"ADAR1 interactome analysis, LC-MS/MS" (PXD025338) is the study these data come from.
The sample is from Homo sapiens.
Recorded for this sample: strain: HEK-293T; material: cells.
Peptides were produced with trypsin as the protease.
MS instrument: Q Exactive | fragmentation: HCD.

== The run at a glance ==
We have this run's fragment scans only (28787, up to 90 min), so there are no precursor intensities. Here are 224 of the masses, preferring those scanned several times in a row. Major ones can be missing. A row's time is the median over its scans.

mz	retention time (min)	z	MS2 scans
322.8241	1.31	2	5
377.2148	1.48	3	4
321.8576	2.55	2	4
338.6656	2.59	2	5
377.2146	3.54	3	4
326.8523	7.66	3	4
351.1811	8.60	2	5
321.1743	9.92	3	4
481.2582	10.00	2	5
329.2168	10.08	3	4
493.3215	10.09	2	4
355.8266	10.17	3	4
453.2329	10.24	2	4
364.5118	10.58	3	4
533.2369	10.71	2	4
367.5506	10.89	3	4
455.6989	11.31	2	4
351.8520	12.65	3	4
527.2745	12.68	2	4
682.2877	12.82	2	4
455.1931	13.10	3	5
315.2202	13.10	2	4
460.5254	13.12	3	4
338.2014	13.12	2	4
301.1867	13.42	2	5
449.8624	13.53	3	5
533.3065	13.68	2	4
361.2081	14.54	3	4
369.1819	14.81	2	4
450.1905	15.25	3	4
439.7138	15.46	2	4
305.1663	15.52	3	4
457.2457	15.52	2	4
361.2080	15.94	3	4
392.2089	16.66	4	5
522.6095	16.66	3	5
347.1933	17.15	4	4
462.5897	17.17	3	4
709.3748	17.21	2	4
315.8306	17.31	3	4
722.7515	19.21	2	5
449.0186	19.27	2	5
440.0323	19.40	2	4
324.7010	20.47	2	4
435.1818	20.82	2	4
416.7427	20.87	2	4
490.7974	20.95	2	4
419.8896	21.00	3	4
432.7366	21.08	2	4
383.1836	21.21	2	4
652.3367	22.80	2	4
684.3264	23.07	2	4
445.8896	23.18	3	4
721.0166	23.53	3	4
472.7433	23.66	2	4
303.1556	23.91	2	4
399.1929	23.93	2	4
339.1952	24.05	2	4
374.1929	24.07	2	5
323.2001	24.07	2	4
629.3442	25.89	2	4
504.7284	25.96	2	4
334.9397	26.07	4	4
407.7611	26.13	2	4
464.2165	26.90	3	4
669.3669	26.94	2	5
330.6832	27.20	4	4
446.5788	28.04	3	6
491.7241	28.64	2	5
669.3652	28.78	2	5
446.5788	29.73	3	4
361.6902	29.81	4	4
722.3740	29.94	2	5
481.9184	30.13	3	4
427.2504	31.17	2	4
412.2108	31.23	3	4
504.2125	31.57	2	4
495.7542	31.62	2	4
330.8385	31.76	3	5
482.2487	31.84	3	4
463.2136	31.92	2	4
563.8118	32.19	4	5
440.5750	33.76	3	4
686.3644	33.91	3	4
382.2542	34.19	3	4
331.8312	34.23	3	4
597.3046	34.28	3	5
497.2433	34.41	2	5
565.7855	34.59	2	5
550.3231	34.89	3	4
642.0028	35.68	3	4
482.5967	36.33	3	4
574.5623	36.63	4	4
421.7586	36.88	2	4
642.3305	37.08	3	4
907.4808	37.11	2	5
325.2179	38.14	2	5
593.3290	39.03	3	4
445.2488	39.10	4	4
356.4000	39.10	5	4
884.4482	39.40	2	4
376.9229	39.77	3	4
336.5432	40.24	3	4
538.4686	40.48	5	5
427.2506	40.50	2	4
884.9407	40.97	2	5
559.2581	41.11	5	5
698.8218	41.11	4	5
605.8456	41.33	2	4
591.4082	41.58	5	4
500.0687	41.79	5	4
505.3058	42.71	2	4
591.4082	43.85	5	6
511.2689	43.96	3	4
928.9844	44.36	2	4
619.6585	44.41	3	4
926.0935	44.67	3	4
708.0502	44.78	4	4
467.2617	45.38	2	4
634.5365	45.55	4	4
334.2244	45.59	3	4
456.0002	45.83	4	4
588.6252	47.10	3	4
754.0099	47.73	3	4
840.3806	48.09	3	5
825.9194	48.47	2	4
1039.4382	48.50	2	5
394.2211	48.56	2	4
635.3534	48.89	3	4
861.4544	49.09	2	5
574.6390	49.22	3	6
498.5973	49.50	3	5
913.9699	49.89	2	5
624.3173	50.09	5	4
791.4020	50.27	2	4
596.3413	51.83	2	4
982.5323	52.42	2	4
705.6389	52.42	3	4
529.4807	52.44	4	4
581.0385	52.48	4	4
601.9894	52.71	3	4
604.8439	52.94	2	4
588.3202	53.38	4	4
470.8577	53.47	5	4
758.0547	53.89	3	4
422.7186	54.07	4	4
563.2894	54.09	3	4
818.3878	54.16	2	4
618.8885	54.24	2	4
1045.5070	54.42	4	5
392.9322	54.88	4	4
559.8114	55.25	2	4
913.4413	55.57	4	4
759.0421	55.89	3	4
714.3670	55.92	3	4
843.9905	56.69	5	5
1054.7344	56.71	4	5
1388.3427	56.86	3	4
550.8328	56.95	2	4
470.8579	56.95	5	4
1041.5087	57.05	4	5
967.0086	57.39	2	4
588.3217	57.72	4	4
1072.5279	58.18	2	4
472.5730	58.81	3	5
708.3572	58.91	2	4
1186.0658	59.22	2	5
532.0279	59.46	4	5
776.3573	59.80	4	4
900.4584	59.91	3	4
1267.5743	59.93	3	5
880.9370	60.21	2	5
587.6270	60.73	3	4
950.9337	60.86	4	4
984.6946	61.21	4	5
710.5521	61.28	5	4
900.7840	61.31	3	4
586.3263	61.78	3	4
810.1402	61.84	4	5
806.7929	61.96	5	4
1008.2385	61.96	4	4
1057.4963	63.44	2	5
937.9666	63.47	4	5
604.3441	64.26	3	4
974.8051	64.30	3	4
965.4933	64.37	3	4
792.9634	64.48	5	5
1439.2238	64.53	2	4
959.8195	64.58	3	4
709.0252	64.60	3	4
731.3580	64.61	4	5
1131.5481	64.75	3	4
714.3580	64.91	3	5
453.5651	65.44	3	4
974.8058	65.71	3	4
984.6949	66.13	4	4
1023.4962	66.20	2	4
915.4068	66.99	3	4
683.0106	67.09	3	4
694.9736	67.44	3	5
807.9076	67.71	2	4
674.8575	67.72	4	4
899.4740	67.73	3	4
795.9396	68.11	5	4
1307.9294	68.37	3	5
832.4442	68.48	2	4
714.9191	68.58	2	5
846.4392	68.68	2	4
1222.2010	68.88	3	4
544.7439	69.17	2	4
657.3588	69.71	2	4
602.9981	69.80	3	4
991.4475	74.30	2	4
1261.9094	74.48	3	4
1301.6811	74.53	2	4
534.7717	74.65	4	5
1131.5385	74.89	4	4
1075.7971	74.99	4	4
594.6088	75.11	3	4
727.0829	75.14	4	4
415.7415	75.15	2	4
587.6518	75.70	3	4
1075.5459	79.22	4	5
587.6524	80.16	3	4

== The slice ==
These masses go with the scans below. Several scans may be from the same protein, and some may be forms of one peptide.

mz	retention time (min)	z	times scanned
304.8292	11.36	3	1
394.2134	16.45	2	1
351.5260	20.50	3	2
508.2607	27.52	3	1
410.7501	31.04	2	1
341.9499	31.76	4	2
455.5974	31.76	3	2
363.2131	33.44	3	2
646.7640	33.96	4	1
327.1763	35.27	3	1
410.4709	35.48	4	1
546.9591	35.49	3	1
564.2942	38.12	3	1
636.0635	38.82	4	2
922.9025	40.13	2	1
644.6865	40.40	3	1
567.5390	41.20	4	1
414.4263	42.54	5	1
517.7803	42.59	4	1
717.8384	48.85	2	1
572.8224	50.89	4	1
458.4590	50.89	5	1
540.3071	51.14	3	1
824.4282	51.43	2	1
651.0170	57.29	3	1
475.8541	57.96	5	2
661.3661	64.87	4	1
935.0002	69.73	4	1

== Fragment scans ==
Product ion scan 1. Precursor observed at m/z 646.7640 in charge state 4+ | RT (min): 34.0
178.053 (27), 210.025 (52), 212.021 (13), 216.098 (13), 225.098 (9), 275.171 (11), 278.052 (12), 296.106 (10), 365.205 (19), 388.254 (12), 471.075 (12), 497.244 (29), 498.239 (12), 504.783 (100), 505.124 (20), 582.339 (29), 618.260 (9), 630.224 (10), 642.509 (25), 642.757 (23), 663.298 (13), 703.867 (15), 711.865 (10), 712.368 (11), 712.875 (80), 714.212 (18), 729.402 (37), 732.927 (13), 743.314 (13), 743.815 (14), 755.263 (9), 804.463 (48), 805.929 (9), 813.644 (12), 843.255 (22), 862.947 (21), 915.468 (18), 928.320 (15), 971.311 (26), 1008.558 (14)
Interpreted peaks: 275.171: y2 +QK, 388.254: y3 +I, 582.339: y5 +GH, 729.402: y6 +F, 365.205: y6²⁺, 915.468: y8 +GE, 663.298: y11²⁺ +YSC[+57.0215], 743.314: y12²⁺ +C[+57.0215], 714.212: b6, 843.255: b7 +E, 971.311: b8 +Q, 630.224: b10²⁺ +KC[+57.0215], 755.263: b12²⁺ +YS, 928.320: b15²⁺ +C[+57.0215]GE, 732.927: b18³⁺ +FGH, 712.368: y6-NH3, 642.509: precursor-NH3⁴⁺, 642.757: precursor-NH3⁴⁺ M+1, 743.815: y12²⁺ M+1
Likeliest peptide: DC[+57.0215]DHADEQKC[+57.0215]YSC[+57.0215]GEFGHIQK
Confidence: confident
Other possibilities: none found
Source protein: CCHC-type zinc finger nucleic acid binding protein (CNBP, P62633)

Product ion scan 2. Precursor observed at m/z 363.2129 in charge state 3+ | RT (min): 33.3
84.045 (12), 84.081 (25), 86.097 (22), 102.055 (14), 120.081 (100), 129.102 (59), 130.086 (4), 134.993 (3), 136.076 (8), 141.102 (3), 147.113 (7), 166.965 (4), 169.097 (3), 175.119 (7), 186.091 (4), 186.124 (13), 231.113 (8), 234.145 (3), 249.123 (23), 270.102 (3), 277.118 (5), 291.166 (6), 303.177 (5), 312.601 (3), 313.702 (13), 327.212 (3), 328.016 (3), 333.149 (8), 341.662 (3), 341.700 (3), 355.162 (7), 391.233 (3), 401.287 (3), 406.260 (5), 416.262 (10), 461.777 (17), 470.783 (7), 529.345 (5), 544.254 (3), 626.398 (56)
Interpreted peaks: 175.119: y1 +R, 303.177: y2 +Q, 416.262: y3 +L, 529.345: y4 +L, 626.398: y5 +P, 313.702: y5²⁺, 406.260: y7²⁺ +GK, 470.783: y8²⁺ +E, 277.118: b2 +FE, 461.777: y8-H2O²⁺, 249.123: a2, 186.124: int. GK, 84.045: E-H2O immonium, 84.081: K-NH3 immonium, 86.097: L/I immonium, 102.055: E immonium, 120.081: F immonium
Likeliest peptide: FEGKPLLQR
Confidence: confident
Other possibilities: none found
Source protein: BolA-like protein 2 (BOLA2, Q9H3K6)

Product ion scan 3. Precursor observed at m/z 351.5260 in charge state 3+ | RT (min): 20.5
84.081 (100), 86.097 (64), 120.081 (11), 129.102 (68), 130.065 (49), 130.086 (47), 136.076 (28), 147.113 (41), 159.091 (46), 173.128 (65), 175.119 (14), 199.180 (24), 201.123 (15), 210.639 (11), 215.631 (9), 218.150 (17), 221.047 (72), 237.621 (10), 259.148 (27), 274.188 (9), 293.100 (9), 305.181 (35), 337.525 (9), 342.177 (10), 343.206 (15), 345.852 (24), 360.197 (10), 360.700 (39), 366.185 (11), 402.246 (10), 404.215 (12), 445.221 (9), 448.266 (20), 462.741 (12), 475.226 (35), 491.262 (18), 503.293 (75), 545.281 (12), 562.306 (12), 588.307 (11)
Interpreted peaks: 147.113: y1 +K, 218.150: y2 +A, 305.181: y3 +S, 491.262: y4 +W, 448.266: b3 +RKY, 562.306: b4 +N, 129.102: y1-H2O, 130.086: y1-NH3, 201.123: y2-NH3, 237.621: y4-NH3²⁺, 215.631: b3-H2O²⁺, 545.281: b4-NH3, 366.185: b5-NH3²⁺, 445.221: b7-NH3²⁺, 345.852: precursor-NH3³⁺, 84.081: K-NH3 immonium, 136.076: Y immonium, 159.091: W immonium
Likeliest peptide: RKYNWSAK
Confidence: confident
Other possibilities: none found
Source protein: Large ribosomal subunit protein eL37 (RPL37, P61927)

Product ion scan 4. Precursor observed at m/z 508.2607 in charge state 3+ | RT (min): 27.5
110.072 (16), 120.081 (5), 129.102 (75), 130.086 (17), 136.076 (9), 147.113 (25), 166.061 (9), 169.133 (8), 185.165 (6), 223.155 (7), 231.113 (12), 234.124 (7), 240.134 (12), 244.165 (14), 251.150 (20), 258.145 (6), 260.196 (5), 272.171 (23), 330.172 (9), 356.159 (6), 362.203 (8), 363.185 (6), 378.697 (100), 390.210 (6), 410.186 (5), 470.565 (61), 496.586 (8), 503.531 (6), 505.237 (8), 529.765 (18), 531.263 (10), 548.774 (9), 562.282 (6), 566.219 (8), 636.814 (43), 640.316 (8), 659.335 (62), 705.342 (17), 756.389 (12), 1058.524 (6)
Interpreted peaks: 147.113: y1 +K, 363.185: y3 +SE, 636.814: y10²⁺, 705.342: y11²⁺ +H, 470.565: y11³⁺, 251.150: b2 +LH, 531.263: b8²⁺, 129.102: y1-H2O, 130.086: y1-NH3, 258.145: y2-H2O, 223.155: a2, 110.072: H immonium, 136.076: Y immonium
Likeliest peptide: LHNDRVYYVSEK
Confidence: fairly confident
Other possibilities: none found
Source protein: 60S ribosome subunit biogenesis protein NIP7 homolog (NIP7, Q9Y221)

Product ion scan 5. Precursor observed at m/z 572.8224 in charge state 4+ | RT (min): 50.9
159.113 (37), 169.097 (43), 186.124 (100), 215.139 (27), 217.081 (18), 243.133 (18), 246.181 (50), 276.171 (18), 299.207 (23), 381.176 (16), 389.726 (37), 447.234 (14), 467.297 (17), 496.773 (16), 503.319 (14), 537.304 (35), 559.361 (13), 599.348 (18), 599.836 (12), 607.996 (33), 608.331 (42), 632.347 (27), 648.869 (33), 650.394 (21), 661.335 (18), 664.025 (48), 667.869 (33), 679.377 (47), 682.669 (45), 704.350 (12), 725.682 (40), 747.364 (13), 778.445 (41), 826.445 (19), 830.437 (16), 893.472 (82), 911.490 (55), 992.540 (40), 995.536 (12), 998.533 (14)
Interpreted peaks: 246.181: y2 +VK, 503.319: y4 +KE, 778.445: y7 +GAF, 389.726: y7²⁺, 893.472: y8 +D, 992.540: y9 +V, 496.773: y9²⁺, 632.347: y12²⁺ +TAV, 667.869: y13²⁺ +A, 537.304: y15³⁺ +FK, 911.490: y17²⁺ +PD, 607.996: y17³⁺, 995.536: y19²⁺ +PA, 664.025: y19³⁺, 299.207: b3 +IGK, 467.297: b5 +PA, 679.377: b7 +PD, 826.445: b8 +F, 648.869: b13²⁺, 169.097: int. PA, 186.124: int. GK, 276.171: int. FK, 381.176: int. PAPD, 608.331: y17³⁺ M+1
Likeliest peptide: IGKPAPDFKATAVVDGAFKEVK
Confidence: confident
Other possibilities: none found
Source protein: Peroxiredoxin-2 (PRDX2, P32119)

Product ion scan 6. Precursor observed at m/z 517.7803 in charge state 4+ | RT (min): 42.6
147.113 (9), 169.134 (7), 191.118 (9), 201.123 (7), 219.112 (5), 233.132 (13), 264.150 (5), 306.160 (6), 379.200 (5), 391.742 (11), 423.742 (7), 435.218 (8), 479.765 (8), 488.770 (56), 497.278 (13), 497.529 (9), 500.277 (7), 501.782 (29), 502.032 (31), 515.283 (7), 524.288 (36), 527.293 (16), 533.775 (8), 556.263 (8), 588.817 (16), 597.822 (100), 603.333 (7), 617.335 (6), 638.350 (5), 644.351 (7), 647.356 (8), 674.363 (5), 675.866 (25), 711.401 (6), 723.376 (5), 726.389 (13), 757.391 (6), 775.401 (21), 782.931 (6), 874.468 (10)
Interpreted peaks: 147.113: y1 +K, 191.118: y3²⁺ +PH, 723.376: y7, 488.770: y9²⁺ +PR, 524.288: y10²⁺ +A, 597.822: y11²⁺ +F, 647.356: y12²⁺ +V, 675.866: y13²⁺ +G, 726.389: y14²⁺ +T, 782.931: y15²⁺ +L, 603.333: y17³⁺ +DK, 617.335: b5, 775.401: b7 +TG, 874.468: b8 +V, 479.765: y9-H2O²⁺, 515.283: y10-H2O²⁺, 588.817: y11-H2O²⁺, 638.350: y12-H2O²⁺, 711.401: b7-CH4SO, 757.391: b7-H2O, 379.200: b7-H2O²⁺, 233.132: a2, 501.782: precursor-CH4SO⁴⁺, 219.112: int. FA, 502.032: precursor-CH4SO⁴⁺ M+1
Likeliest peptide: M[+15.9949]LDKLTGVFAPRPSTGPHK
Confidence: confident
Other possibilities: none found
Source protein: Small ribosomal subunit protein eS4, X isoform (RPS4X, P62701) (or a close relative)

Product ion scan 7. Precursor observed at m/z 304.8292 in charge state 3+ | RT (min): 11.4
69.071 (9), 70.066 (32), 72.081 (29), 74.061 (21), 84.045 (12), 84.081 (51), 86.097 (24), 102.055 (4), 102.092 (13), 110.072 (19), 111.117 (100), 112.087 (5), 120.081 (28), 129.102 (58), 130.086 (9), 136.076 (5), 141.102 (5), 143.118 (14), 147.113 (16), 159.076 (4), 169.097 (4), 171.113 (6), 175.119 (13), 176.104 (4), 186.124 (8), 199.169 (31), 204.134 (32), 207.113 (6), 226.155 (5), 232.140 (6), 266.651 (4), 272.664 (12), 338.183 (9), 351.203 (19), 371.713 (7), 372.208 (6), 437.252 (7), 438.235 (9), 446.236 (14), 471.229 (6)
Interpreted peaks: 147.113: y1 +K, 74.061: y1²⁺, 204.134: y2 +G, 351.203: y3 +F, 176.104: y3²⁺, 438.235: y4 +S, 129.102: y1-H2O, 130.086: y1-NH3, 186.124: y2-H2O, 84.081: K-NH3 immonium, 120.081: F immonium
Likeliest peptide: TKGTSSFGK
Confidence: fairly confident
Other possibilities: none found
Source protein: Large ribosomal subunit protein eL37 (RPL37, P61927)

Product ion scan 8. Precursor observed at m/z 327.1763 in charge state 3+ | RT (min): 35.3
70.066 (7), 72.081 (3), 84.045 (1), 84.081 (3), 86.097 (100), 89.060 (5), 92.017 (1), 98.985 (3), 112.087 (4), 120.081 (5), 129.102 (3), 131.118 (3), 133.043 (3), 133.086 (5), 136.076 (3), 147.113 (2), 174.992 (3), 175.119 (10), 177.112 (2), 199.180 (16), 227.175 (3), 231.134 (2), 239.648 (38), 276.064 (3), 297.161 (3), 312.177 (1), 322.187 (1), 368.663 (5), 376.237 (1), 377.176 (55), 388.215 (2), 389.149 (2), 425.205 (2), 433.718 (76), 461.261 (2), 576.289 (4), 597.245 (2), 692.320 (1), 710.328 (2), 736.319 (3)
Interpreted peaks: 175.119: y1 +R, 239.648: y3²⁺ +FR, 297.161: y4²⁺ +D, 377.176: y5²⁺ +C[+57.0215], 433.718: y6²⁺ +L, 227.175: b2 +LL, 461.261: y3-NH3, 231.134: y3-NH3²⁺, 576.289: y4-NH3, 736.319: y5-NH3, 368.663: y5-NH3²⁺, 425.205: y6-NH3²⁺, 199.180: a2, 276.064: int. C[+57.0215]D, 389.149: int. LC[+57.0215]D, 86.097: L/I immonium, 112.087: R-NH3 immonium, 120.081: F immonium, 133.043: C(cam) immonium
Likeliest peptide: LLC[+57.0215]DFRR
Confidence: confident
Other possibilities: none found
Source protein: Exosome complex component MTR3 (EXOSC6, Q5RKV6)

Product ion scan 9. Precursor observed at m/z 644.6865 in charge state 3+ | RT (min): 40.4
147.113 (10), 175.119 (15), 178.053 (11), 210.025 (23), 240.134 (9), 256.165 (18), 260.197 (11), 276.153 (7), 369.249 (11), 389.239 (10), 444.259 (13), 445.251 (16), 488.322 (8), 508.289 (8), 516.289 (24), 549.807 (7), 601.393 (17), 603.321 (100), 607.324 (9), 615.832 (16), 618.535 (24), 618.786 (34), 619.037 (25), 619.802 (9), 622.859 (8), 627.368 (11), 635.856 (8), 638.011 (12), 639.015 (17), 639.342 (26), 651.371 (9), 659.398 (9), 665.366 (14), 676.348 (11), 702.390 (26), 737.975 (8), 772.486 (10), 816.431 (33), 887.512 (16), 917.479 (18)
Interpreted peaks: 175.119: y1 +R, 445.251: y4 +AAQ, 516.289: y5 +A, 603.321: y6 +S, 702.390: y7 +V, 816.431: y8 +N, 917.479: y9 +T, 659.398: b5, 772.486: b6 +L, 887.512: b7 +D, 444.259: b7²⁺, 508.289: b8²⁺ +Q, 615.832: b10²⁺ +TN, 665.366: b11²⁺ +V, 549.807: b9-H2O²⁺, 607.324: b10-NH3²⁺, 639.015: precursor-NH3³⁺
Likeliest peptide: KRNFILDQTNVSAAAQR
Confidence: confident
Other possibilities: none found
Source protein: Heterogeneous nuclear ribonucleoprotein U (HNRNPU, Q00839)

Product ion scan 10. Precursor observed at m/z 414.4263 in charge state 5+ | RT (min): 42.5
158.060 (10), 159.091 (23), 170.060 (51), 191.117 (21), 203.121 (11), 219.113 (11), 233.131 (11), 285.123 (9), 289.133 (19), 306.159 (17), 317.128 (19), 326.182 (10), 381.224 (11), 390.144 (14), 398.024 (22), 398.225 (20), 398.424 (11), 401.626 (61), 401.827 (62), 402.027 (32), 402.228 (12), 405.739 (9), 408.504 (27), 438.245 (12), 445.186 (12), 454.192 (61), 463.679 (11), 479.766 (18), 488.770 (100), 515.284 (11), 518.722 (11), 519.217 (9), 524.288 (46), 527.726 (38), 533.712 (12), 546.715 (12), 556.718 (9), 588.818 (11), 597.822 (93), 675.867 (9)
The same neutral mass as scan 6, at another charge and at about the same time. The peaks in common include that scan's y3²⁺, y9²⁺, y10²⁺, y11²⁺ and y13²⁺.
Interpreted peaks: 381.224: y3 +PHK, 191.117: y3²⁺, 438.245: y4 +G, 488.770: y9²⁺, 326.182: y9³⁺, 524.288: y10²⁺ +A, 597.822: y11²⁺ +F, 675.867: y13²⁺ +GV, 479.766: y9-H2O²⁺, 515.284: y10-H2O²⁺, 588.818: y11-H2O²⁺, 233.131: a2, 401.626: precursor-CH4SO⁵⁺, 401.827: precursor-CH4SO⁵⁺ M+1, 402.027: precursor-CH4SO⁵⁺ M+2, 402.228: precursor-CH4SO⁵⁺ M+3
Likeliest peptide: M[+15.9949]LDKLTGVFAPRPSTGPHK
Confidence: fairly confident
Other possibilities: none found
Source protein: Small ribosomal subunit protein eS4, X isoform (RPS4X, P62701) (or a close relative)

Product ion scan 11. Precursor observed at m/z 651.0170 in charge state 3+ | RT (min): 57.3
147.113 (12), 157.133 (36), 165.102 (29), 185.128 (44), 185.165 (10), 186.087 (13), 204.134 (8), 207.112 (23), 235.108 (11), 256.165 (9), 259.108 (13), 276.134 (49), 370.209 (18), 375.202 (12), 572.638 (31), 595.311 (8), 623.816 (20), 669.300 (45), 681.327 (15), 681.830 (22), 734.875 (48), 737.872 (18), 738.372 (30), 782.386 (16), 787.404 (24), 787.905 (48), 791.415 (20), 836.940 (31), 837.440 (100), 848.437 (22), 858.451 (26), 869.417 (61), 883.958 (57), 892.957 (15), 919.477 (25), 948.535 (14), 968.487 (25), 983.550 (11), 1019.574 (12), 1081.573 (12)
Interpreted peaks: 147.113: y1 +K, 204.134: y2 +G, 669.300: y6, 782.386: y7 +L, 869.417: y8 +S, 968.487: y9 +V, 1081.573: y10 +L, 734.875: y14²⁺, 791.415: y15²⁺ +I, 848.437: y16²⁺ +N, 883.958: y17²⁺ +A, 919.477: y18²⁺ +A, 185.128: b2 +LA, 256.165: b3 +A, 370.209: b4 +N, 983.550: b10, 157.133: a2, 186.087: int. AN
Likeliest peptide: LAANISGDKLVSLGTC[+57.0215]FGK
Confidence: confident
Other possibilities: none found
Source protein: 60S ribosome subunit biogenesis protein NIP7 homolog (NIP7, Q9Y221)

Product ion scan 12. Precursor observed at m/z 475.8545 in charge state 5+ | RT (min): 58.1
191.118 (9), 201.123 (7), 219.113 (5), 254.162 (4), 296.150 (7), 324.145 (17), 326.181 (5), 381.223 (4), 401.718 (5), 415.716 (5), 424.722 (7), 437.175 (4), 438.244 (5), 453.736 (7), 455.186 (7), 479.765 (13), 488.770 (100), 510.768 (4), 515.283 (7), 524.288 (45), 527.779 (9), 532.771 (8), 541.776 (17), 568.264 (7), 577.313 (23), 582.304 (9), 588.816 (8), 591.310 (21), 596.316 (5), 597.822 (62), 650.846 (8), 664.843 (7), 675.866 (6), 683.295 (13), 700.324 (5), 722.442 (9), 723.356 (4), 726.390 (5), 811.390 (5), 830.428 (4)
Against scan 10, this peptide measures about 307.14 Da heavier. Shared peaks include that scan's y3, y3²⁺, y4, y9²⁺, y9³⁺, y10²⁺, y11²⁺ and y13²⁺.
Interpreted peaks: 381.223: y3 +PHK, 191.118: y3²⁺, 438.244: y4 +G, 488.770: y9²⁺, 326.181: y9³⁺, 524.288: y10²⁺ +A, 597.822: y11²⁺ +F, 675.866: y13²⁺ +GV, 726.390: y14²⁺ +T, 324.145: b2 +HW, 455.186: b3 +M, 568.264: b4 +L, 683.295: b5 +D, 811.390: b6 +K, 541.776: b9²⁺ +LTG, 591.310: b10²⁺ +V, 664.843: b11²⁺ +F, 479.765: y9-H2O²⁺, 515.283: y10-H2O²⁺, 588.816: y11-H2O²⁺, 437.175: b3-H2O, 453.736: b7-H2O²⁺, 532.771: b9-H2O²⁺, 582.304: b10-H2O²⁺, 296.150: a2, 219.113: int. FA, 254.162: int. PR, 596.316: int. PRPSTG
Likeliest peptide: HWMLDKLTGVFAPRPSTGPHK
Confidence: confident
Other possibilities: none found
Source protein: Small ribosomal subunit protein eS4, X isoform (RPS4X, P62701) (or a close relative)

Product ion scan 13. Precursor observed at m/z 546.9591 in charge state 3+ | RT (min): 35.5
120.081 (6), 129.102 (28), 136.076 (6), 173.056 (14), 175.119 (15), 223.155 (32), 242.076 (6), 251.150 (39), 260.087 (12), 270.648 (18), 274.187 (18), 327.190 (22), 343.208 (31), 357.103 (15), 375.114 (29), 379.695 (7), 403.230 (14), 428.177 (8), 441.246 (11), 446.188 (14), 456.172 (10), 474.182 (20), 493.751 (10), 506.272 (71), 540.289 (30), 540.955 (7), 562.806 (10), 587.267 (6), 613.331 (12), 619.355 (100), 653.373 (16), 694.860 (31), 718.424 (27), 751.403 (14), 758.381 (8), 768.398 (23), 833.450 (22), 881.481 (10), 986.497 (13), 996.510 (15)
Interpreted peaks: 175.119: y1 +R, 274.187: y2 +V, 403.230: y3 +E, 540.289: y4 +H, 270.648: y4²⁺, 653.373: y5 +I, 327.190: y5²⁺, 768.398: y6 +D, 881.481: y7 +I, 441.246: y7²⁺, 996.510: y8 +D, 562.806: y9²⁺ +K, 613.331: y10²⁺ +T, 694.860: y11²⁺ +Y, 751.403: y12²⁺ +L, 251.150: b2 +HL, 758.381: b6, 379.695: b6²⁺, 986.497: b8 +ID, 493.751: b8²⁺, 223.155: a2, 540.955: precursor-H2O³⁺, 136.076: Y immonium
Likeliest peptide: HLYTKDIDIHEVR
Confidence: confident
Other possibilities: none found
Source protein: Heterogeneous nuclear ribonucleoprotein U (HNRNPU, Q00839)
Apparently also in the isolation window: DGSDVIYPAR, 2+, precursor 546.77. Ions: 173.056: b2, 260.087: b3, 343.208: y3, 375.114: b4, 474.182: b5, 506.272: y4, 587.267: b6, 619.355: y5, 718.424: y6, 833.450: y7

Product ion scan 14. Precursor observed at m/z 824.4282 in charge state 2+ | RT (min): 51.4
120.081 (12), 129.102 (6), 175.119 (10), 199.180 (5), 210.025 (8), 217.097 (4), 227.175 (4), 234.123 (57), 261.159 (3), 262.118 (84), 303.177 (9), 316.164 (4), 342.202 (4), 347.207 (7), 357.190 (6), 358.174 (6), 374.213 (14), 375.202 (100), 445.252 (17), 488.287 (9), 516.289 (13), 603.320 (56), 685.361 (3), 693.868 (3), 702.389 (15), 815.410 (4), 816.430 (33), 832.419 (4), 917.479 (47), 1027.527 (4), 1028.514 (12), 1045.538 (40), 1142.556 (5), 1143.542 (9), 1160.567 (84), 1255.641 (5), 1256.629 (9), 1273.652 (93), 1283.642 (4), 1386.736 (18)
Relative to scan 9, this peptide measures about 284.20 Da lighter. Recurring here: scan 9's y1, y4, y5, y7, y8 and y9. Shifted by that mass: that scan's b5 to 375.202 (b3 here), b6 to 488.287 (b4 here).
Interpreted peaks: 175.119: y1 +R, 303.177: y2 +Q, 374.213: y3 +A, 445.252: y4 +A, 516.289: y5 +A, 702.389: y7 +VS, 816.430: y8 +N, 917.479: y9 +T, 1160.567: y11 +DQ, 1273.652: y12 +L, 1386.736: y13 +I, 693.868: y13²⁺, 262.118: b2 +NF, 375.202: b3 +I, 488.287: b4 +L, 832.419: b7 +DQT, 1045.538: b9 +NV, 685.361: y7-NH3, 1142.556: y11-H2O, 1143.542: y11-NH3, 1255.641: y12-H2O, 357.190: b3-H2O, 358.174: b3-NH3, 1027.527: b9-H2O, 1256.629: b12-H2O, 234.123: a2, 347.207: a3, 199.180: int. IL-CO, 227.175: int. IL, 261.159: int. FI, 342.202: int. ILD, 120.081: F immonium
Likeliest peptide: NFILDQTNVSAAAQR
Confidence: confident
Other possibilities: none found
Source protein: Heterogeneous nuclear ribonucleoprotein U (HNRNPU, Q00839)

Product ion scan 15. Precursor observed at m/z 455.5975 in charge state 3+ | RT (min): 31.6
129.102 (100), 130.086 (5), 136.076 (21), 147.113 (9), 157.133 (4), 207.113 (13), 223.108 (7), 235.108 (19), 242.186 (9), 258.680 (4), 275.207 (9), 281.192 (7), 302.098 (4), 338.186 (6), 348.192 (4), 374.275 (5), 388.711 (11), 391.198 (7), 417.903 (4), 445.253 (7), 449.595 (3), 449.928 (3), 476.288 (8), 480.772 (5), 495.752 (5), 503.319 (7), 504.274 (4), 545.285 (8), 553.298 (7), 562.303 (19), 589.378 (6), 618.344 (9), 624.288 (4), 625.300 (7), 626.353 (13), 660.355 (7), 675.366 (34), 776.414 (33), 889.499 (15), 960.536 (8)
Interpreted peaks: 147.113: y1 +K, 275.207: y2 +K, 374.275: y3 +V, 503.319: y4 +E, 618.344: y5 +D, 675.366: y6 +G, 338.186: y6²⁺, 776.414: y7 +T, 388.711: y7²⁺, 889.499: y8 +L, 445.253: y8²⁺, 960.536: y9 +A, 480.772: y9²⁺, 562.303: y10²⁺ +Y, 626.353: y11²⁺ +K, 417.903: y11³⁺, 242.186: b2 +LK, 476.288: b4 +YA, 129.102: y1-H2O, 130.086: y1-NH3, 553.298: y10-H2O²⁺, 449.595: precursor-H2O³⁺, 207.113: int. YA-CO, 235.108: int. YA, 302.098: int. GDE, 348.192: int. YAL, 136.076: Y immonium, 449.928: precursor-H2O³⁺ M+1
Likeliest peptide: LKYALTGDEVKK
Confidence: confident
Other possibilities: none found
Source protein: Small ribosomal subunit protein eS4, X isoform (RPS4X, P62701) (or a close relative)

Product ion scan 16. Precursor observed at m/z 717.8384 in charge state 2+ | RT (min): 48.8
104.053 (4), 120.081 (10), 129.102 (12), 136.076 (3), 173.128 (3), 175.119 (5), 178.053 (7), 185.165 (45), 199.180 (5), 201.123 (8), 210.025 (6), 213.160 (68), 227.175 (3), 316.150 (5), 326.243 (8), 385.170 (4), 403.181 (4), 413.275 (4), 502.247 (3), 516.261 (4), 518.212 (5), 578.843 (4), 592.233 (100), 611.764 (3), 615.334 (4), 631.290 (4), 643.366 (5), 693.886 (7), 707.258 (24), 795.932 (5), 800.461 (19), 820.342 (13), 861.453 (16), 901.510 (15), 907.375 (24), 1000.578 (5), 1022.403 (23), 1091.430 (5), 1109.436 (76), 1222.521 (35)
Interpreted peaks: 175.119: y1 +R, 592.233: y4 +PC[+57.0215]C[+57.0215], 707.258: y5 +D, 820.342: y6 +L, 907.375: y7 +S, 1022.403: y8 +D, 1109.436: y9 +S, 1222.521: y10 +I, 611.764: y10²⁺, 213.160: b2 +VL, 326.243: b3 +I, 413.275: b4 +S, 615.334: b6 +DS, 1091.430: y9-H2O, 185.165: a2, 173.128: int. IS-CO, 199.180: int. LI-CO, 201.123: int. IS, 227.175: int. LI, 316.150: int. ISD, 403.181: int. ISDS
Likeliest peptide: VLISDSLDPC[+57.0215]C[+57.0215]R
Confidence: confident
Other possibilities: none found
Source protein: D-3-phosphoglycerate dehydrogenase (PHGDH, O43175)

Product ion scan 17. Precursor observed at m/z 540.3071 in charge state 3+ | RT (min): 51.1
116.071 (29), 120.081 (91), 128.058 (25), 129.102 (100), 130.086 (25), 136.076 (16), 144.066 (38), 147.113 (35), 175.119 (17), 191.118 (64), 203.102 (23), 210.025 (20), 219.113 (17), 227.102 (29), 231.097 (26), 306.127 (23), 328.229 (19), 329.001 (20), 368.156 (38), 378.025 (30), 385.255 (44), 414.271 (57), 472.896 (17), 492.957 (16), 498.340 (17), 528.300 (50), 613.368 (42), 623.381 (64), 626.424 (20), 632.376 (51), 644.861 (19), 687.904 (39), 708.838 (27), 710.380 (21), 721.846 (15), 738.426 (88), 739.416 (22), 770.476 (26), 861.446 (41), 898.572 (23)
Interpreted peaks: 147.113: y1 +K, 414.271: y4 +PGL, 328.229: y6²⁺ +IK, 770.476: y7 +D, 898.572: y8 +K, 623.381: y11²⁺ +TFV, 687.904: y12²⁺ +E, 738.426: y13²⁺ +T, 144.066: b1 +[+42.0106]-T, 129.102: y1-H2O, 130.086: y1-NH3, 227.102: b2-H2O, 116.071: a1, 203.102: int. TE-CO, 231.097: int. TE, 120.081: F immonium
Likeliest peptide: [+42.0106]-TTETFVKDIKPGLK
Confidence: confident
Other possibilities: none found
Source protein: SOSS complex subunit B1 (NABP2, Q9BQ15)

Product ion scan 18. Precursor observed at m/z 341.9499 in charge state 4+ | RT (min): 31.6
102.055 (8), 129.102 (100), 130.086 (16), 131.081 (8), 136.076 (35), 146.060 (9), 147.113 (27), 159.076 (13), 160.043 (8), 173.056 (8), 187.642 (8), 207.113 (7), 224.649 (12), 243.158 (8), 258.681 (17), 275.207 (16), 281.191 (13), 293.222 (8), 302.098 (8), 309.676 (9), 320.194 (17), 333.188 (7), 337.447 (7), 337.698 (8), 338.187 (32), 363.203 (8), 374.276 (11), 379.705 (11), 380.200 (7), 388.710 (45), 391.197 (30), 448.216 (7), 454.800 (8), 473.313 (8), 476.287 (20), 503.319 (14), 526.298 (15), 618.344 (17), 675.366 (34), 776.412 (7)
The same neutral mass as scan 15, at another charge and at about the same time. Recurring here: scan 15's y2, y3, y4, y5, y6, y6²⁺, y7 and y7²⁺.
Interpreted peaks: 147.113: y1 +K, 275.207: y2 +K, 374.276: y3 +V, 187.642: y3²⁺, 503.319: y4 +E, 618.344: y5 +D, 309.676: y5²⁺, 675.366: y6 +G, 338.187: y6²⁺, 776.412: y7 +T, 388.710: y7²⁺, 476.287: b4, 129.102: y1-H2O, 130.086: y1-NH3, 243.158: y4-H2O²⁺, 379.705: y7-H2O²⁺, 380.200: y7-NH3²⁺, 337.447: precursor-H2O⁴⁺, 131.081: int. TG-CO, 159.076: int. TG, 173.056: int. GD, 302.098: int. GDE, 363.203: int. KYA, 102.055: E immonium, 136.076: Y immonium, 337.698: precursor-H2O⁴⁺ M+1
Likeliest peptide: LKYALTGDEVKK
Confidence: confident
Other possibilities: none found
Source protein: Small ribosomal subunit protein eS4, X isoform (RPS4X, P62701) (or a close relative)

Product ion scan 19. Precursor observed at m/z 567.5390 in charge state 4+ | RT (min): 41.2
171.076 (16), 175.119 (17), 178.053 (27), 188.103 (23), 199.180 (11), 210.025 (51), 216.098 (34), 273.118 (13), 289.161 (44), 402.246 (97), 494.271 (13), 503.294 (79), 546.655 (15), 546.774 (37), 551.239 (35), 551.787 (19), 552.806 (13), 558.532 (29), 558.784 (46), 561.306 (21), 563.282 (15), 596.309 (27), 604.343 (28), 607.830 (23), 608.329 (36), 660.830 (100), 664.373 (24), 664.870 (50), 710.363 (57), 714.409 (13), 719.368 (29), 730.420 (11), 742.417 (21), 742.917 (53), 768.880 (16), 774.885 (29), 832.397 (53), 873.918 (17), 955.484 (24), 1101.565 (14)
Interpreted peaks: 175.119: y1 +R, 289.161: y2 +N, 402.246: y3 +L, 503.294: y4 +T, 604.343: y5 +T, 719.368: y6 +D, 955.484: b8, 546.774: b9²⁺ +H, 596.309: b10²⁺ +V, 660.830: b11²⁺ +E, 710.363: b12²⁺ +V, 774.885: b13²⁺ +E, 832.397: b14²⁺ +D, 873.918: b15-H2O²⁺, 563.282: precursor-NH3⁴⁺
Likeliest peptide: LQRDLEAEHVEVEDTTLNR
Confidence: confident
Other possibilities: none found
Source protein: BolA-like protein 2 (BOLA2, Q9H3K6)

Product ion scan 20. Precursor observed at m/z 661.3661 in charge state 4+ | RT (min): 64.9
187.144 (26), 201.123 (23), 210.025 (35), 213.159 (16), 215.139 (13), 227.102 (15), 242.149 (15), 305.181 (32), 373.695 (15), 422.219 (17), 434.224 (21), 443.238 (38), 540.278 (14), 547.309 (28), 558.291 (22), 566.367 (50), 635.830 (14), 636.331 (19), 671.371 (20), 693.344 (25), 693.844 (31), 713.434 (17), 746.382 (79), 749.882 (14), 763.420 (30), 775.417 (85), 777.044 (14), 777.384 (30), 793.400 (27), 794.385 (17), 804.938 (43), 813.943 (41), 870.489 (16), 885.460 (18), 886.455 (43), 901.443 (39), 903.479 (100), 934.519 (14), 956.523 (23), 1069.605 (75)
Interpreted peaks: 305.181: y3 +TGK, 434.224: y4 +E, 547.309: y5 +L, 775.417: y7 +ID, 903.479: y8 +Q, 671.371: y18³⁺, 215.139: b2 +TI, 746.382: b6, 373.695: b6²⁺, 422.219: b7²⁺ +P, 956.523: b8 +L, 1069.605: b9 +I, 763.420: b13²⁺, 813.943: b14²⁺ +T, 870.489: b15²⁺ +I, 934.519: b16²⁺ +Q, 885.460: y8-H2O, 886.455: y8-NH3, 443.238: y8-H2O²⁺, 804.938: b14-H2O²⁺, 187.144: a2, 242.149: int. IQ
Likeliest peptide: TIRYPDPLIKVNDTIQIDLETGK
Confidence: confident
Other possibilities: none found
Source protein: Small ribosomal subunit protein eS4, X isoform (RPS4X, P62701)

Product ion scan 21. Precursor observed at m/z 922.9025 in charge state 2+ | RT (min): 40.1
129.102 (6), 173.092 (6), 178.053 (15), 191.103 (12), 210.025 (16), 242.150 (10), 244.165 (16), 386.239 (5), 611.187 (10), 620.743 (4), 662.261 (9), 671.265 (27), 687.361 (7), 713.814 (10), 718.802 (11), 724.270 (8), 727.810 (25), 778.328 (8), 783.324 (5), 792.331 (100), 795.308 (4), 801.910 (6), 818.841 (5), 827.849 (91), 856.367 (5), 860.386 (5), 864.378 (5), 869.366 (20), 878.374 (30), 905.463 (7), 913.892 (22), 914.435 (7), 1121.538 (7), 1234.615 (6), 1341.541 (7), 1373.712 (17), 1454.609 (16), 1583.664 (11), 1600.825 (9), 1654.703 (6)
Interpreted peaks: 191.103: y2 +TA, 1121.538: y10, 1234.615: y11 +L, 611.187: b6, 724.270: b7 +L, 795.308: b8 +A, 620.743: b11²⁺ +REC[+57.0215], 1341.541: b12 +T, 671.265: b12²⁺, 1454.609: b13 +I, 727.810: b13²⁺, 1583.664: b14 +E, 792.331: b14²⁺, 1654.703: b15 +A, 827.849: b15²⁺, 878.374: b16²⁺ +T, 173.092: y2-H2O, 662.261: b12-H2O²⁺, 718.802: b13-H2O²⁺, 783.324: b14-H2O²⁺, 818.841: b15-H2O²⁺, 869.366: b16-H2O²⁺, 913.892: precursor-H2O²⁺
Likeliest peptide: C[+39.9949]GESGHLAREC[+57.0215]TIEATA
Confidence: leaning
Other possibilities: none found
Source protein: CCHC-type zinc finger nucleic acid binding protein (CNBP, P62633), if the peptide is right

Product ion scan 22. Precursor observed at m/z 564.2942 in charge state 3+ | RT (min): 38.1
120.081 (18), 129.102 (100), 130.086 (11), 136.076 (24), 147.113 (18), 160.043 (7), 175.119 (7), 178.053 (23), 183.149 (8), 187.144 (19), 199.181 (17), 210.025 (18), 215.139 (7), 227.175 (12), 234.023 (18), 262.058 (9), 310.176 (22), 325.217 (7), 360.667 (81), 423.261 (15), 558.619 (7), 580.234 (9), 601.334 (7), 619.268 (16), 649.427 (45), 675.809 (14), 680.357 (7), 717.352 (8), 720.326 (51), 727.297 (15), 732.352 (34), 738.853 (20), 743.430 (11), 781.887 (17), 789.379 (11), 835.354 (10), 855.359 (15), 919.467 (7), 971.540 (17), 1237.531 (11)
Interpreted peaks: 147.113: y1 +K, 720.326: y5, 360.667: y5²⁺, 835.354: y6 +D, 1237.531: y10, 619.268: y10²⁺, 675.809: y11²⁺ +I, 732.352: y12²⁺ +L, 781.887: y13²⁺ +V, 743.430: b7, 971.540: b9 +LD, 129.102: y1-H2O, 130.086: y1-NH3, 558.619: precursor-NH3³⁺
Likeliest peptide: KVLISDSLDPC[+57.0215]C[+57.0215]RK
Confidence: confident
Other possibilities: none found
Source protein: D-3-phosphoglycerate dehydrogenase (PHGDH, O43175)

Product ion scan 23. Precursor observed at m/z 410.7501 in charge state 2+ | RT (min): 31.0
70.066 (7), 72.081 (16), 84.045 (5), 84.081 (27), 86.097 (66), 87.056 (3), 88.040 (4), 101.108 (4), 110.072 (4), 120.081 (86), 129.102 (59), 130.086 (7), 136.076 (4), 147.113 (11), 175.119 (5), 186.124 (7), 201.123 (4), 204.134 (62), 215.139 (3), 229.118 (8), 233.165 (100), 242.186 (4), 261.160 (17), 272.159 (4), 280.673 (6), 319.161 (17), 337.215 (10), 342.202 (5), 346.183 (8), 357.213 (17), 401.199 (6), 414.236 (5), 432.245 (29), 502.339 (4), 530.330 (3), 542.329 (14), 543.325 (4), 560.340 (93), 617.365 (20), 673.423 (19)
Interpreted peaks: 147.113: y1 +K, 204.134: y2 +G, 319.161: y3 +D, 432.245: y4 +I, 560.340: y5 +K, 280.673: y5²⁺, 673.423: y6 +I, 337.215: y6²⁺, 261.160: b2 +FI, 502.339: b4 +KI, 617.365: b5 +D, 129.102: y1-H2O, 130.086: y1-NH3, 186.124: y2-H2O, 414.236: y4-H2O, 542.329: y5-H2O, 272.159: y5-NH3²⁺, 233.165: a2, 201.123: int. ID-CO, 229.118: int. ID, 242.186: int. IK, 357.213: int. KID, 84.081: K-NH3 immonium, 86.097: L/I immonium, 88.040: D immonium, 101.108: K immonium, 120.081: F immonium
Likeliest peptide: FIKIDGK
Confidence: tentative
Other possibilities: FLKIDGK (tentative)
Source protein: Small ribosomal subunit protein eS4, X isoform (RPS4X, P62701) (or a close relative)

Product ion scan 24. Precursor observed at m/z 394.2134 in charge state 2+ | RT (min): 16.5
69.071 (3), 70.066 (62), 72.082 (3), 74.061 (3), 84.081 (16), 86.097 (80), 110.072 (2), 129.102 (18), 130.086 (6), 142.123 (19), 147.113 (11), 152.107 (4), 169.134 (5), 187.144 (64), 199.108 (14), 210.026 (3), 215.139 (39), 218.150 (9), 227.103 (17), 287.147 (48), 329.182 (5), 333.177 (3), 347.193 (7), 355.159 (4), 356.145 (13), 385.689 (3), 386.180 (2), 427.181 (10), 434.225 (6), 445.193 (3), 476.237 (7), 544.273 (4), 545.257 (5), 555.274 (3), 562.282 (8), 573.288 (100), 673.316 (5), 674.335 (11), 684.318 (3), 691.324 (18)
Interpreted peaks: 147.113: y1 +K, 218.150: y2 +A, 347.193: y3 +E, 476.237: y4 +E, 573.288: y5 +P, 287.147: y5²⁺, 674.335: y6 +T, 215.139: b2 +IT, 129.102: y1-H2O, 130.086: y1-NH3, 329.182: y3-H2O, 555.274: y5-H2O, 187.144: a2, 199.108: int. TP, 227.103: int. PE, 356.145: int. PEE, 427.181: int. PEEA, 70.066: P immonium, 74.061: T immonium, 84.081: K-NH3 immonium, 86.097: L/I immonium
Likeliest peptide: ITPEEAK
Confidence: confident
Other possibilities: none found
Source protein: Small ribosomal subunit protein eS4, X isoform (RPS4X, P62701)

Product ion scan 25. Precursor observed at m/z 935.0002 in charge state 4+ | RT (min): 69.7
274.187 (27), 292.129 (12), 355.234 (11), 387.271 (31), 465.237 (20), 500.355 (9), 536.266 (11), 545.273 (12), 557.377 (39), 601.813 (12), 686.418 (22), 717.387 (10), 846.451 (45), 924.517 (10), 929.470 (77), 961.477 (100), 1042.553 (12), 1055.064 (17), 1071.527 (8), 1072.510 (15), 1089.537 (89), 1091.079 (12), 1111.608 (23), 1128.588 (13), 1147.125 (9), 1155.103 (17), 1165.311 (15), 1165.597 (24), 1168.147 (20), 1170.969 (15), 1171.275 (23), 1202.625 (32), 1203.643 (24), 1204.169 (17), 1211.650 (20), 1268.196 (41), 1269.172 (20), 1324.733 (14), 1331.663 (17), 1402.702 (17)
Interpreted peaks: 274.187: y2 +VR, 387.271: y3 +I, 500.355: y4 +L, 557.377: y5 +G, 686.418: y6 +E, 846.451: y7 +C[+57.0215], 961.477: y8 +D, 1089.537: y9 +Q, 545.273: y9²⁺, 1202.625: y10 +L, 601.813: y10²⁺, 1331.663: y11 +E, 1402.702: y12 +A, 355.234: b3 +ILQ, 924.517: b9, 1055.064: b19²⁺, 1111.608: b20²⁺ +L, 1168.147: b21²⁺ +I, 1268.196: b23²⁺ +AE, 1324.733: b24²⁺ +L, 1071.527: y9-H2O, 1072.510: y9-NH3, 536.266: y9-H2O²⁺
Likeliest peptide: ILQDGGLQVVEKQNLSKEELIAELQDC[+57.0215]EGLIVR
Confidence: fairly confident
Other possibilities: none found
Source protein: D-3-phosphoglycerate dehydrogenase (PHGDH, O43175)

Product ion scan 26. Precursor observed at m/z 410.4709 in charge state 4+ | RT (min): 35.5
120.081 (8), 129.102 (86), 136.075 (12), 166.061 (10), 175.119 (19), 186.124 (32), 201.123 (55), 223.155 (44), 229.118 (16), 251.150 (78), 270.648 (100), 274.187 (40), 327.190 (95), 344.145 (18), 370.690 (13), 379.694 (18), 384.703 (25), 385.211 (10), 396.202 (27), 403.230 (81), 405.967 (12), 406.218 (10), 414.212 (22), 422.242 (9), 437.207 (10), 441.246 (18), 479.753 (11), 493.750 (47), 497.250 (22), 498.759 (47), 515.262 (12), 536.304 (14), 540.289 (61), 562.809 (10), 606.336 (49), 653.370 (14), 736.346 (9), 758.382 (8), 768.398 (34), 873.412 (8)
Same neutral mass as scan 13, at another charge and at about the same time. Recurring here: that scan's y3, y4, y4²⁺, y5, y5²⁺, y6, y7²⁺ and y9²⁺.
Interpreted peaks: 175.119: y1 +R, 274.187: y2 +V, 403.230: y3 +E, 540.289: y4 +H, 270.648: y4²⁺, 653.370: y5 +I, 327.190: y5²⁺, 768.398: y6 +D, 384.703: y6²⁺, 441.246: y7²⁺ +I, 498.759: y8²⁺ +D, 562.809: y9²⁺ +K, 251.150: b2 +HL, 414.212: b3 +Y, 515.262: b4 +T, 758.382: b6 +KD, 379.694: b6²⁺, 493.750: b8²⁺ +ID, 396.202: b3-H2O, 497.250: b4-H2O, 370.690: b6-H2O²⁺, 223.155: a2, 405.967: precursor-H2O⁴⁺, 406.218: precursor-NH3⁴⁺, 201.123: int. DI-CO, 229.118: int. DI, 344.145: int. DID, 136.075: Y immonium
Likeliest peptide: HLYTKDIDIHEVR
Confidence: confident
Other possibilities: none found
Source protein: Heterogeneous nuclear ribonucleoprotein U (HNRNPU, Q00839)

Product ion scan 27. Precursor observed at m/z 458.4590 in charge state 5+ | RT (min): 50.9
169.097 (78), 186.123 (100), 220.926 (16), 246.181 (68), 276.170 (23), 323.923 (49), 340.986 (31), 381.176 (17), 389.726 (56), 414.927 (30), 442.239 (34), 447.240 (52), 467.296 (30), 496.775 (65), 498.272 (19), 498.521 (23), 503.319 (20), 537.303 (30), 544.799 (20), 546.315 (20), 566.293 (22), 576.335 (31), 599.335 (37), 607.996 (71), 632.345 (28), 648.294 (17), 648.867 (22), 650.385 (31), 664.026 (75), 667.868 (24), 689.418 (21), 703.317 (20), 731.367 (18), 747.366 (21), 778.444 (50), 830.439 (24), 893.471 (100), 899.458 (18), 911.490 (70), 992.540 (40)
Same neutral mass as scan 5, in a different charge state and at about the same time. Shared peaks include scan 5's y9, y9²⁺, y12²⁺, y13²⁺, y15³⁺, y17²⁺, y17³⁺ and y19³⁺.
Interpreted peaks: 246.181: y2 +VK, 503.319: y4 +KE, 650.385: y5 +F, 778.444: y7 +GA, 389.726: y7²⁺, 893.471: y8 +D, 447.240: y8²⁺, 992.540: y9 +V, 496.775: y9²⁺, 632.345: y12²⁺ +TAV, 667.868: y13²⁺ +A, 537.303: y15³⁺ +FK, 911.490: y17²⁺ +PD, 607.996: y17³⁺, 664.026: y19³⁺ +PA, 467.296: b5, 599.335: b12²⁺, 648.867: b13²⁺ +V, 169.097: int. PA, 186.123: int. GK, 276.170: int. FK, 381.176: int. PAPD
Likeliest peptide: IGKPAPDFKATAVVDGAFKEVK
Confidence: confident
Other possibilities: none found
Source protein: Peroxiredoxin-2 (PRDX2, P32119)

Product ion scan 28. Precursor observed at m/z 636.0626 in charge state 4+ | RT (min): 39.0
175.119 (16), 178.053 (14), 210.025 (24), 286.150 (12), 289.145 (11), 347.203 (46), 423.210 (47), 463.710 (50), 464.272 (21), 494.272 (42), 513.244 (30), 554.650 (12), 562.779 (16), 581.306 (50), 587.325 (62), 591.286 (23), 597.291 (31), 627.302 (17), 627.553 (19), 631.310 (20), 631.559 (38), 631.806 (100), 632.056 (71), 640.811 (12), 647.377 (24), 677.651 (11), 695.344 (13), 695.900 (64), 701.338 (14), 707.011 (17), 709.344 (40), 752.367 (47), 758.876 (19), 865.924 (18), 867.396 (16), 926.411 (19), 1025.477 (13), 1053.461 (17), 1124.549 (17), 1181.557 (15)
Interpreted peaks: 175.119: y1 +R, 347.203: y3 +AT, 494.272: y4 +F, 581.306: y5 +S, 695.344: y6 +N, 752.367: y7 +G, 867.396: y8 +N[+0.9840], 1053.461: y10 +DA, 1181.557: y11 +K, 591.286: y11²⁺, 640.811: y12²⁺ +V, 709.344: y13²⁺ +H, 758.876: y14²⁺ +V, 865.924: y16²⁺ +DV, 707.011: y20³⁺, 286.150: b2 +ER, 423.210: b3 +H, 289.145: b5²⁺ +PG, 926.411: b8 +SFD, 463.710: b8²⁺, 1025.477: b9 +V, 513.244: b9²⁺, 1124.549: b10 +V, 562.779: b10²⁺, 631.310: b11²⁺ +H, 597.291: b16³⁺, 631.559: precursor-H2O⁴⁺, 631.806: precursor-NH3⁴⁺, 632.056: precursor-NH3⁴⁺ M+1
Likeliest peptide: ERHPGSFDVVHVKDAN[+0.9840]GNSFATR
Confidence: confident
Other possibilities: none found
Source protein: Small ribosomal subunit protein eS4, X isoform (RPS4X, P62701) (or a close relative)

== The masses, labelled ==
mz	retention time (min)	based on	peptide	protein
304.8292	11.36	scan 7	TKGTSSFGK	RPL37
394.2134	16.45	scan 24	ITPEEAK	RPS4X
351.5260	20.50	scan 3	RKYNWSAK	RPL37
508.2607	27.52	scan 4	LHNDRVYYVSEK	NIP7
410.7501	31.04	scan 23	FIKIDGK (I or L uncertain)	RPS4X (or a close relative)
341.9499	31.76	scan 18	LKYALTGDEVKK	RPS4X (or a close relative)
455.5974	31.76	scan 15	LKYALTGDEVKK	RPS4X (or a close relative)
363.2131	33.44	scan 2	FEGKPLLQR	BOLA2
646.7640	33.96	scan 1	DC[+57.0215]DHADEQKC[+57.0215]YSC[+57.0215]GEFGHIQK	CNBP
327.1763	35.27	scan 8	LLC[+57.0215]DFRR	EXOSC6
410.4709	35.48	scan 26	HLYTKDIDIHEVR	HNRNPU
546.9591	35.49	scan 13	HLYTKDIDIHEVR	HNRNPU
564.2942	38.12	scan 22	KVLISDSLDPC[+57.0215]C[+57.0215]RK	PHGDH
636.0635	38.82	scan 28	ERHPGSFDVVHVKDAN[+0.9840]GNSFATR	RPS4X (or a close relative)
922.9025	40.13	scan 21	C[+39.9949]GESGHLAREC[+57.0215]TIEATA (uncertain)	CNBP, if the peptide is right
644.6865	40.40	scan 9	KRNFILDQTNVSAAAQR	HNRNPU
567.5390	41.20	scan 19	LQRDLEAEHVEVEDTTLNR	BOLA2
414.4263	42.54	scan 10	M[+15.9949]LDKLTGVFAPRPSTGPHK	RPS4X (or a close relative)
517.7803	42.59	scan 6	M[+15.9949]LDKLTGVFAPRPSTGPHK	RPS4X (or a close relative)
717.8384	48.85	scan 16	VLISDSLDPC[+57.0215]C[+57.0215]R	PHGDH
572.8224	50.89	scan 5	IGKPAPDFKATAVVDGAFKEVK	PRDX2
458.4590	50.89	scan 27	IGKPAPDFKATAVVDGAFKEVK	PRDX2
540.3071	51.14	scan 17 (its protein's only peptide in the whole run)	[+42.0106]-TTETFVKDIKPGLK	NABP2 (rests on one peptide)
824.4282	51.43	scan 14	NFILDQTNVSAAAQR	HNRNPU
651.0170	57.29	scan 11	LAANISGDKLVSLGTC[+57.0215]FGK	NIP7
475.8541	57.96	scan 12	HWMLDKLTGVFAPRPSTGPHK	RPS4X (or a close relative)
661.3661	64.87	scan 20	TIRYPDPLIKVNDTIQIDLETGK	RPS4X
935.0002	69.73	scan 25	ILQDGGLQVVEKQNLSKEELIAELQDC[+57.0215]EGLIVR	PHGDH

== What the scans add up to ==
- Scans 2 and 19: 2 peptides of BolA-like protein 2 (BOLA2, Q9H3K6). These scans cover residues 12-30 and 44-52 of its 86 residues.
- Scans 3 and 7: 2 peptides of Large ribosomal subunit protein eL37 (RPL37, P61927). These scans cover residues 2-10 and 45-52 of its 97 residues.
- Scans 4 and 11: 2 peptides of 60S ribosome subunit biogenesis protein NIP7 homolog (NIP7, Q9Y221). These scans cover residues 39-50 and 54-72 of its 180 residues.
- Scans 6, 10, 12, 15, 18, 20, 23, 24 and 28: 7 peptides of Small ribosomal subunit protein eS4, X isoform (RPS4X, P62701). These scans cover residues 17-37, 52-63, 69-75, 114-120, 146-168 and 199-221 of its 263 residues. 5 of the peptides could also come from a close relative.
- Scans 9, 13, 14 and 26: 3 peptides of Heterogeneous nuclear ribonucleoprotein U (HNRNPU, Q00839). These scans cover residues 348-360 and 574-590 of its 825 residues.
- Scans 16, 22 and 25: 3 peptides of D-3-phosphoglycerate dehydrogenase (PHGDH, O43175). These scans cover residues 8-54 of its 533 residues.